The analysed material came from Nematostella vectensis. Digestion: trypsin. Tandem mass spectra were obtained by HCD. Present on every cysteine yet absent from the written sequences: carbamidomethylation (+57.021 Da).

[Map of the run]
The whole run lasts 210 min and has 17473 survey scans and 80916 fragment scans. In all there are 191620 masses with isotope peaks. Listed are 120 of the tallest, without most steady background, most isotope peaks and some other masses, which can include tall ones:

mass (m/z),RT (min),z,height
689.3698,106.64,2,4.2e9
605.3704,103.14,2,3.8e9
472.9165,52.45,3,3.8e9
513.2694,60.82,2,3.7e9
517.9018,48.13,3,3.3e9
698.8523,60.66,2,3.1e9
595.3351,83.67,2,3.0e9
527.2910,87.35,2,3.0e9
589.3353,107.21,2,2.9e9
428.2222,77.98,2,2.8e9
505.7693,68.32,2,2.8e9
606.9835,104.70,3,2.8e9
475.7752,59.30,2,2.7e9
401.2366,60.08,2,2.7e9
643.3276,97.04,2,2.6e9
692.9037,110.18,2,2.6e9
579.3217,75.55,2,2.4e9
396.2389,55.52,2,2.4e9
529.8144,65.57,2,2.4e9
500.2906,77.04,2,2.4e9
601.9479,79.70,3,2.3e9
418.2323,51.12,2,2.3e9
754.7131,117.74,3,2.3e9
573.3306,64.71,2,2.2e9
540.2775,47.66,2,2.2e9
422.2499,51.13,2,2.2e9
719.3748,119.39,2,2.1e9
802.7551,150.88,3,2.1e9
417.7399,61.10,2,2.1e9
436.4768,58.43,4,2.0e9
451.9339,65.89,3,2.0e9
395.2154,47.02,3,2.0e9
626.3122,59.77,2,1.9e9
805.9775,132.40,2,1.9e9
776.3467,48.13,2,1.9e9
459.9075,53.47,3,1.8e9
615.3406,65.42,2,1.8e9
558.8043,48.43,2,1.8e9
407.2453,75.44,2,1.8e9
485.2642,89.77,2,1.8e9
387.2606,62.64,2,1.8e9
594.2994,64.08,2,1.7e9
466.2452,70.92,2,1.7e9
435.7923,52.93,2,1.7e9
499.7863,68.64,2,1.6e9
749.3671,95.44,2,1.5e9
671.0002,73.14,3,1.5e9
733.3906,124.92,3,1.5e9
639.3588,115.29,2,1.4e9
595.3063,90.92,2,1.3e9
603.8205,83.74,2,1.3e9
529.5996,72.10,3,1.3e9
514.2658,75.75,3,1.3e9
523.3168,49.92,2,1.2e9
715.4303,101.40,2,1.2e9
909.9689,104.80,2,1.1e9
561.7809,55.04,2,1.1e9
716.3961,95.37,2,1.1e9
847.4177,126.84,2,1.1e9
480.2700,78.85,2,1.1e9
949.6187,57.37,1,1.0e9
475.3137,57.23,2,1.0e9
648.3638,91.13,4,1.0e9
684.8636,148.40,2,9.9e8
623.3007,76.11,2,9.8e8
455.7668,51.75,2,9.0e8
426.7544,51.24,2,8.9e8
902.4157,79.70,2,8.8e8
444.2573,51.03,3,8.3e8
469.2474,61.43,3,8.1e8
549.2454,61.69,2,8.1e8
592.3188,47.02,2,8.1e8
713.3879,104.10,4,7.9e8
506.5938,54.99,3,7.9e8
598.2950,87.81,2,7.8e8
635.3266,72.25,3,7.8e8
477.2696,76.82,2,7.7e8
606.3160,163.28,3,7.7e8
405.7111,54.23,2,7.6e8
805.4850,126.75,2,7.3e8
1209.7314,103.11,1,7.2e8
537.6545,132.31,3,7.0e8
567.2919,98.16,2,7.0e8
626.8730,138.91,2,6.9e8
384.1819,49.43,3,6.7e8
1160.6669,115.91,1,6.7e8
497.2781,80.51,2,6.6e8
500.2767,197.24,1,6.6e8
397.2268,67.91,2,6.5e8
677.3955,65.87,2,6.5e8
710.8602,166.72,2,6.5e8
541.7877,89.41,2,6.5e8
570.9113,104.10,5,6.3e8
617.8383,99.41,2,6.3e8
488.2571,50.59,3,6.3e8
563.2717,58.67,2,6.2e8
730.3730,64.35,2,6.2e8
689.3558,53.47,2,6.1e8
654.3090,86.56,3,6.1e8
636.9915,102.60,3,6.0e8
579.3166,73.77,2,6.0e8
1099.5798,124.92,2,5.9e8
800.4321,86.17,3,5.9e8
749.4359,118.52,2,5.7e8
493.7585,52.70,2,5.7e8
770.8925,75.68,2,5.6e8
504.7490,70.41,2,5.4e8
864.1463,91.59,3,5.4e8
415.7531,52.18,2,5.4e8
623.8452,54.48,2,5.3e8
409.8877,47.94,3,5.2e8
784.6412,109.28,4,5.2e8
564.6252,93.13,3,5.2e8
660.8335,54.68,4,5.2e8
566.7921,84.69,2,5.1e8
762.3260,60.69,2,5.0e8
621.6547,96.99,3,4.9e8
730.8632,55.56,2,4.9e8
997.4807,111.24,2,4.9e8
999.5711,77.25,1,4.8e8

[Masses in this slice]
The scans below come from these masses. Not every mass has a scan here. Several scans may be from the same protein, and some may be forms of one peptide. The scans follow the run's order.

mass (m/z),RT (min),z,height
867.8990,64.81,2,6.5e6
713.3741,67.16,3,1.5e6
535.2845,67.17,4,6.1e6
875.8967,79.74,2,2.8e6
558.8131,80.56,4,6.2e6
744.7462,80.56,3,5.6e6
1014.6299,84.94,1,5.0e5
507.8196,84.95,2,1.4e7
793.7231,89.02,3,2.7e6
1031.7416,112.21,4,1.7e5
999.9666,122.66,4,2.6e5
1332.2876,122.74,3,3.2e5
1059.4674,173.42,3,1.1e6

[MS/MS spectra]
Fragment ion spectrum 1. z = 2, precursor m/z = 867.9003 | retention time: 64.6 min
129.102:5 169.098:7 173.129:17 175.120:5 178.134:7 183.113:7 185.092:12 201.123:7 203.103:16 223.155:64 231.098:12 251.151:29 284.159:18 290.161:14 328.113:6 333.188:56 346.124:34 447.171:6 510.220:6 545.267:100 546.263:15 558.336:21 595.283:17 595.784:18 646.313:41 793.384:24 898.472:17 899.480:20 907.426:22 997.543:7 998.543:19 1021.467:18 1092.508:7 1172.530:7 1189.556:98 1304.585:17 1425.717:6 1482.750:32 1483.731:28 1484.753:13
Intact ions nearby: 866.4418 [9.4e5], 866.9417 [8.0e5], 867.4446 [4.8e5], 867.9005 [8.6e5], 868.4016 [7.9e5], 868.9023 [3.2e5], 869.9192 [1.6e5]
Top candidate: VTTEDPANNFTPDTGR
Conf.: almost certain
Peak identities: 169.098 is int. PA, 173.129 is a2, 175.120 is y1, 183.113 is b2-H2O, 185.092 is int. TT-H2O, 201.123 is b2, 203.103 is int. TT, 231.098 is int. TE, 284.159 is b3-H2O, 328.113 is int. TED-H2O, 333.188 is y3, 346.124 is int. TED, 447.171 is int. TTED, 545.267 is y5, 595.283 is y11^2+, 595.784 is y11^2+ M+1, 646.313 is y6, 793.384 is y7, 907.426 is y8, 1021.467 is y9, 1092.508 is y10, 1172.530 is b11-H2O, 1189.556 is y11, 1304.585 is y12

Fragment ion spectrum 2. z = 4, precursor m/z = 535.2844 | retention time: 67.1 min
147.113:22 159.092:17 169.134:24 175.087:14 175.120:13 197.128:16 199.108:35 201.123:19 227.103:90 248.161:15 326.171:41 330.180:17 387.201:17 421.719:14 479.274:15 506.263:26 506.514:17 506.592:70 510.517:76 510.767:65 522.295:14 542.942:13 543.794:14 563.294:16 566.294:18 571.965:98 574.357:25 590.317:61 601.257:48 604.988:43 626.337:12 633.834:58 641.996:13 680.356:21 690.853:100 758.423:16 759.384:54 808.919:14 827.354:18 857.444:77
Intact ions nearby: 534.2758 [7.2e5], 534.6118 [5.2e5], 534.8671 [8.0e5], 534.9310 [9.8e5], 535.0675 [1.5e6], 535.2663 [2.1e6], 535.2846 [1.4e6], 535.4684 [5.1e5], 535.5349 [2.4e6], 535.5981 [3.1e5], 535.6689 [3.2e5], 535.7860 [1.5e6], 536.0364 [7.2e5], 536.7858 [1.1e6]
Top candidate: VPEVPVHNSPSYIRPSGFR
Conf.: almost certain
Peak identities: 169.134 is a2, 175.120 is y1, 197.128 is b2, 199.108 is int. PE-CO, 227.103 is int. PE, 326.171 is b3, 506.592 is y13^3+, 510.517 is y18^4+, 510.767 is y18^4+ M+1, 522.295 is b5, 563.294 is y5, 571.965 is y15^3+, 590.317 is y10^2+, 604.988 is y16^3+, 633.834 is y11^2+, 680.356 is y18^3+, 690.853 is y12^2+, 758.423 is b7, 759.384 is y13^2+, 808.919 is y14^2+, 857.444 is y15^2+

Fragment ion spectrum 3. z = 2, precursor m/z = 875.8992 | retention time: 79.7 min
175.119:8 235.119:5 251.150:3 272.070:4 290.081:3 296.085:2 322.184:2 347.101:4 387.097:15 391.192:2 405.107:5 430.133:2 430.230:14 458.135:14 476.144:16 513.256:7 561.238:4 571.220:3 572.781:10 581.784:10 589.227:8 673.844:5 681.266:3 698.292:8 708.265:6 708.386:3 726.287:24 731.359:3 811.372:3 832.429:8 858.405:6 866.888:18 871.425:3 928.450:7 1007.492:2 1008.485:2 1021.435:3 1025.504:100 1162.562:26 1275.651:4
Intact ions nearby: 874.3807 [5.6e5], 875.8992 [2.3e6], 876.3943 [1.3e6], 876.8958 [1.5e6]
Top candidate: ECDAIHPGYGFLSER
Conf.: almost certain
Peak identities: 175.119 is y1, 235.119 is int. HP, 251.150 is int. IH, 272.070 is b2-H2O, 290.081 is b2, 347.101 is int. CDA, 387.097 is b3-H2O, 391.192 is y3, 405.107 is b3, 458.135 is b4-H2O, 476.144 is b4, 513.256 is y9^2+, 571.220 is b5-H2O, 572.781 is y10-H2O^2+, 581.784 is y10^2+, 589.227 is b5, 673.844 is y12^2+, 698.292 is a6, 726.287 is b6, 731.359 is y13^2+, 811.372 is y14^2+, 866.888 is prec-H2O^2+, 871.425 is y7, 928.450 is y8, 1007.492 is y9-H2O, 1008.485 is y9-NH3, 1025.504 is y9, 1162.562 is y10, 1275.651 is y11

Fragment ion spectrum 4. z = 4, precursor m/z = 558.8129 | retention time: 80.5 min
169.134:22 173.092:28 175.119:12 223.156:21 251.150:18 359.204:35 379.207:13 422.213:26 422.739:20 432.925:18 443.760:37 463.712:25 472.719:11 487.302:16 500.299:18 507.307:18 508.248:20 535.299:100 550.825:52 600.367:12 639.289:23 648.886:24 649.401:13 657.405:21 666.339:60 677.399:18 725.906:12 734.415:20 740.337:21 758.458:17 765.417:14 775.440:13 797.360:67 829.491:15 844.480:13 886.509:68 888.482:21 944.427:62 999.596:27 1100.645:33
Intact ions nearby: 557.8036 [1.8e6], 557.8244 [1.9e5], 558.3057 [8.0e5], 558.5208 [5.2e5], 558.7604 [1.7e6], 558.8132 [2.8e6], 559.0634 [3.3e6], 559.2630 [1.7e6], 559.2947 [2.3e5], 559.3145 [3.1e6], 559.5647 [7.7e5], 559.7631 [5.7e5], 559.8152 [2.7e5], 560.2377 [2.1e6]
Top candidate: HIGNIMVNGPVTLGATGLKPSR
Conf.: almost certain
Peak identities: 173.092 is int. AT, 175.119 is y1, 223.156 is a2, 251.150 is b2, 359.204 is y3, 422.213 is b4, 432.925 is y13^3+, 443.760 is y9^2+, 487.302 is y4, 500.299 is y10^2+, 507.307 is a5, 535.299 is b5, 550.825 is y11^2+, 600.367 is y12^2+, 648.886 is y13^2+, 657.405 is y6, 666.339 is b6, 677.399 is y14^2+, 725.906 is y15-NH3^2+, 734.415 is y15^2+, 758.458 is y7, 765.417 is b7, 775.440 is y16-NH3^2+, 829.491 is y8, 886.509 is y9, 999.596 is y10, 1100.645 is y11

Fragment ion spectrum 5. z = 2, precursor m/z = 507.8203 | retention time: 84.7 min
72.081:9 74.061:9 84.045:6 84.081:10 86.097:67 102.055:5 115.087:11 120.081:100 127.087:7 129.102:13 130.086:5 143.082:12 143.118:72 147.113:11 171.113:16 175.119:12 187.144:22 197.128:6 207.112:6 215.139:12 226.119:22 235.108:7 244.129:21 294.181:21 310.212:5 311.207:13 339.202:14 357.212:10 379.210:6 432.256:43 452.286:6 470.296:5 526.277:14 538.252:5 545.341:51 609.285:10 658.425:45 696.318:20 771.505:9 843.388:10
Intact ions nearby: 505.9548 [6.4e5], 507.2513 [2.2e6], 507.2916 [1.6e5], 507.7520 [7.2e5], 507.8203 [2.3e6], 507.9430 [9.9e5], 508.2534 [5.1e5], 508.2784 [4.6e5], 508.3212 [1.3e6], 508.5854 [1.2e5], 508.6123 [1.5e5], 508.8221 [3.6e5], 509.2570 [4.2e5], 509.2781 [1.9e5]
Top candidate: AATLLIGSLR
Conf.: almost certain
Peak identities: 74.061 is T immonium, 86.097 is L/I immonium, 115.087 is a2, 143.082 is b2, 175.119 is y1, 187.144 is int. TL-CO, 197.128 is int. TL-H2O, 215.139 is int. TL, 226.119 is b3-H2O, 244.129 is b3, 339.202 is b4-H2O, 357.212 is b4, 432.256 is y4, 452.286 is b5-H2O, 470.296 is b5, 545.341 is y5, 658.425 is y6, 771.505 is y7
Likely interfering peptide: GLFSAEDFK (2+, m/z 507.25): 147.113 is y1, 171.113 is b2, 294.181 is y2, 538.252 is y4, 609.285 is y5, 696.318 is y6, 843.388 is y7

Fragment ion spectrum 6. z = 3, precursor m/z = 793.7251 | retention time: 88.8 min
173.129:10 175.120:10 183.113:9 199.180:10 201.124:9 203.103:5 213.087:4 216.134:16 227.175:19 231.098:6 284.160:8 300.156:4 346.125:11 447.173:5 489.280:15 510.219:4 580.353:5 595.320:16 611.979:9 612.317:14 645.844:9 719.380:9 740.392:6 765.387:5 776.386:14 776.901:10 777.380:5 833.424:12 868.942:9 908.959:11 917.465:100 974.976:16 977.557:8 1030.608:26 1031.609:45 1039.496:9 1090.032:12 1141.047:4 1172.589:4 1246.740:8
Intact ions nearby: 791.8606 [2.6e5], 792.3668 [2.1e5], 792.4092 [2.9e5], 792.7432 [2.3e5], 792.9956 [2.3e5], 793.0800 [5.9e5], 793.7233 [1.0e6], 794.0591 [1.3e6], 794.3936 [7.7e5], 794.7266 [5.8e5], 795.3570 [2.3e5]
Compared with scan 1, the neutral mass is about 644.37 Da heavier. Recurring here: that scan's b2 and y1. Shifted by that mass, divided by the ion's charge: scan 1's y3 to 977.557 (y8 here), y11^2+ to 917.465 (y16^2+ here).
Top candidate: VTTEDPANNFTPDTGRIEVFR
Conf.: almost certain
Peak identities: 173.129 is a2, 175.120 is y1, 183.113 is b2-H2O, 201.124 is b2, 203.103 is int. TT, 213.087 is int. DP, 231.098 is int. TE, 284.160 is b3-H2O, 346.125 is int. TED, 447.173 is int. TTED, 489.280 is y8^2+, 595.320 is y10^2+, 645.844 is y11^2+, 719.380 is y12^2+, 833.424 is y14^2+, 868.942 is y15^2+, 908.959 is y16-NH3^2+, 917.465 is y16^2+, 974.976 is y17^2+, 977.557 is y8, 1039.496 is y18^2+, 1090.032 is y19^2+, 1172.589 is y10-NH3

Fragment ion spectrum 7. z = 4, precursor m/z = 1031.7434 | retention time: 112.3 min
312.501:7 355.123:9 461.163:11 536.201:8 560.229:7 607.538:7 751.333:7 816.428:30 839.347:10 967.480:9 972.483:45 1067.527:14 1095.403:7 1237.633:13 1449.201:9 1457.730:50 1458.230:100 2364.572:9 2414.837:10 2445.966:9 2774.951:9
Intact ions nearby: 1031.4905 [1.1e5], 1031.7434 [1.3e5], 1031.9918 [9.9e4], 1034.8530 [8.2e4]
Top candidate: SGNSDVYENEIPGGQYTNLHFQAYSLGLSDQFSDIKK with an M+2 precursor
Conf.: about even
Peak identities: 461.163 is b5, 560.229 is b6, 1067.527 is y9, 1095.403 is b10, 1237.633 is y11, 1449.201 is y26-NH3^2+, 1457.730 is y26^2+, 1458.230 is y26^2+ M+1

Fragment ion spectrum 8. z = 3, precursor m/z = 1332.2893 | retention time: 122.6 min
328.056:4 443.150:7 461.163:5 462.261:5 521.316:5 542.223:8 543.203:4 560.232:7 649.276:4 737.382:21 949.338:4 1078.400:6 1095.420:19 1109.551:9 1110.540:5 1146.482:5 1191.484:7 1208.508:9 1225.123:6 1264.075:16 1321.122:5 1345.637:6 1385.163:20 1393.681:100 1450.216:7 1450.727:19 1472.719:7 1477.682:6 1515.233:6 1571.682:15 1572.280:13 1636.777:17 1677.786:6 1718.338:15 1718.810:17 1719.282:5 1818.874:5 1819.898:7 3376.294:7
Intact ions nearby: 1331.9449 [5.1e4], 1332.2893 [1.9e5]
Top candidate: SGNSDVYENEIPGGQYTNLHFQAYSLGLSDQFSDIK with an M+1 precursor
Conf.: highly likely
Peak identities: 443.150 is b5-H2O, 461.163 is b5, 462.261 is y4, 542.223 is b6-H2O, 543.203 is b6-NH3, 560.232 is b6, 737.382 is y6, 949.338 is b9-NH3, 1078.400 is b10-NH3, 1095.420 is b10, 1109.551 is y10, 1191.484 is b11-NH3, 1208.508 is b11, 1385.163 is y25-NH3^2+, 1393.681 is y25^2+, 1450.216 is y26^2+, 1450.727 is y26^2+ M+1, 1472.719 is y13, 1818.874 is y16

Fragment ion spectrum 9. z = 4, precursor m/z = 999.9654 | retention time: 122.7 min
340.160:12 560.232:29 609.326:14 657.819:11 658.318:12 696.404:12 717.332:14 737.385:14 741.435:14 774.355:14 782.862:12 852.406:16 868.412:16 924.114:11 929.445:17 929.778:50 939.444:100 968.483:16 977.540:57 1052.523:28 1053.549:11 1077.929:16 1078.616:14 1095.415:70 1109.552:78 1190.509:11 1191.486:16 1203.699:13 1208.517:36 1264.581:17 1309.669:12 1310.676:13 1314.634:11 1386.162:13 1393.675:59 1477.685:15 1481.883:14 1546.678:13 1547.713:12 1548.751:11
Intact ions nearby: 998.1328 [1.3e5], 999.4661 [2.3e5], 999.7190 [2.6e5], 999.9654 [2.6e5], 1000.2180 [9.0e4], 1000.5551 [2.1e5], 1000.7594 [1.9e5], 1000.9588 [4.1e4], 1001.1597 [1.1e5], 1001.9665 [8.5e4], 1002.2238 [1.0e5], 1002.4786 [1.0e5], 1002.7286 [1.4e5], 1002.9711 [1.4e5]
Top candidate: SGNSDVYENEIPGGQYTNLHFQAYSLGLSDQFSDIK with an M+3 precursor
Conf.: highly likely
Peak identities: 340.160 is int. PGGQ, 560.232 is b6, 609.326 is y5, 737.385 is y6, 852.406 is y7, 929.445 is y25^3+, 929.778 is y25^3+ M+1, 939.444 is y8, 1052.523 is y9, 1095.415 is b10, 1109.552 is y10, 1190.509 is b11-H2O, 1191.486 is b11-NH3, 1208.517 is b11, 1309.669 is y12, 1310.676 is y12 M+1, 1393.675 is y25^2+

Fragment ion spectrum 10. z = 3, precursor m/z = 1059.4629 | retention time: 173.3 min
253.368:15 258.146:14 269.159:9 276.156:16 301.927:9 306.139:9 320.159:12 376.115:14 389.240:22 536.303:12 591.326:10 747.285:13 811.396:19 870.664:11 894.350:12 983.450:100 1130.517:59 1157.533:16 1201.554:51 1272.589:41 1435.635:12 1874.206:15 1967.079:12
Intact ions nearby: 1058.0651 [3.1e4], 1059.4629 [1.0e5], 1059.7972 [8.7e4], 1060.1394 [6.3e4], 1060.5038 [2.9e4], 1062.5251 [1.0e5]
Top candidate: MEDLEEFFNLASN[+0.9840]EAYAAFGDGSMFIEK
Conf.: about even
Close rivals: MEDLEEFFN[+0.9840]LASNEAYAAFGDGSMFIEK - about even; MEDLEEFFNLASNEAYAAFGDGSMFIEK with an M+1 precursor - less likely
Deamidation and a 13C precursor both add about 1 Da.
Peak identities (best match): 258.146 is y2-H2O, 276.156 is y2, 376.115 is b3, 389.240 is y3, 536.303 is y4, 747.285 is b6, 811.396 is y7, 894.350 is b7, 983.450 is y9, 1130.517 is y10, 1201.554 is y11, 1272.589 is y12, 1435.635 is y13

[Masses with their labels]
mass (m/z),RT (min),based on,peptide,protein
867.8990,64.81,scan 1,VTTEDPANNFTPDTGR,Pyruvate carboxylase (A7RIZ1)
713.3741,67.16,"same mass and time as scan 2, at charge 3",VPEVPVHNSPSYIRPSGFR,Pyruvate carboxylase (A7RIZ1)
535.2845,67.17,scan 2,VPEVPVHNSPSYIRPSGFR,Pyruvate carboxylase (A7RIZ1)
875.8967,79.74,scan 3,ECDAIHPGYGFLSER,Pyruvate carboxylase (A7RIZ1)
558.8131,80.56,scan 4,HIGNIMVNGPVTLGATGLKPSR,Pyruvate carboxylase (A7RIZ1)
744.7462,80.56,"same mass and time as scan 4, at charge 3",HIGNIMVNGPVTLGATGLKPSR,Pyruvate carboxylase (A7RIZ1)
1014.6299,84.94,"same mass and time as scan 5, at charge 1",AATLLIGSLR,Pyruvate carboxylase (A7RIZ1)
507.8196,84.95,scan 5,AATLLIGSLR,Pyruvate carboxylase (A7RIZ1)
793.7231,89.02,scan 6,VTTEDPANNFTPDTGRIEVFR,Pyruvate carboxylase (A7RIZ1)
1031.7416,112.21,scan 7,SGNSDVYENEIPGGQYTNLHFQAYSLGLSDQFSDIKK with an M+2 precursor (uncertain),"Pyruvate carboxylase (A7RIZ1), if the peptide is right"
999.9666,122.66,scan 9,SGNSDVYENEIPGGQYTNLHFQAYSLGLSDQFSDIK with an M+3 precursor,Pyruvate carboxylase (A7RIZ1)
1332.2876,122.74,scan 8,SGNSDVYENEIPGGQYTNLHFQAYSLGLSDQFSDIK with an M+1 precursor,Pyruvate carboxylase (A7RIZ1)
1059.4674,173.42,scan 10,MEDLEEFFNLASN[+0.9840]EAYAAFGDGSMFIEK (uncertain),Pyruvate carboxylase (A7RIZ1)

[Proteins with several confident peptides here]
- Scans 1, 2, 3, 4, 5, 6, 8, 9 and 10: 8 peptides of Pyruvate carboxylase (NEMVEDRAFT_v1g178585, A7RIZ1). These scans cover residues 123-137, 223-250, 391-411, 516-537, 542-560, 769-778 and 874-909 of its 1200 residues. Scan 7 may belong here too.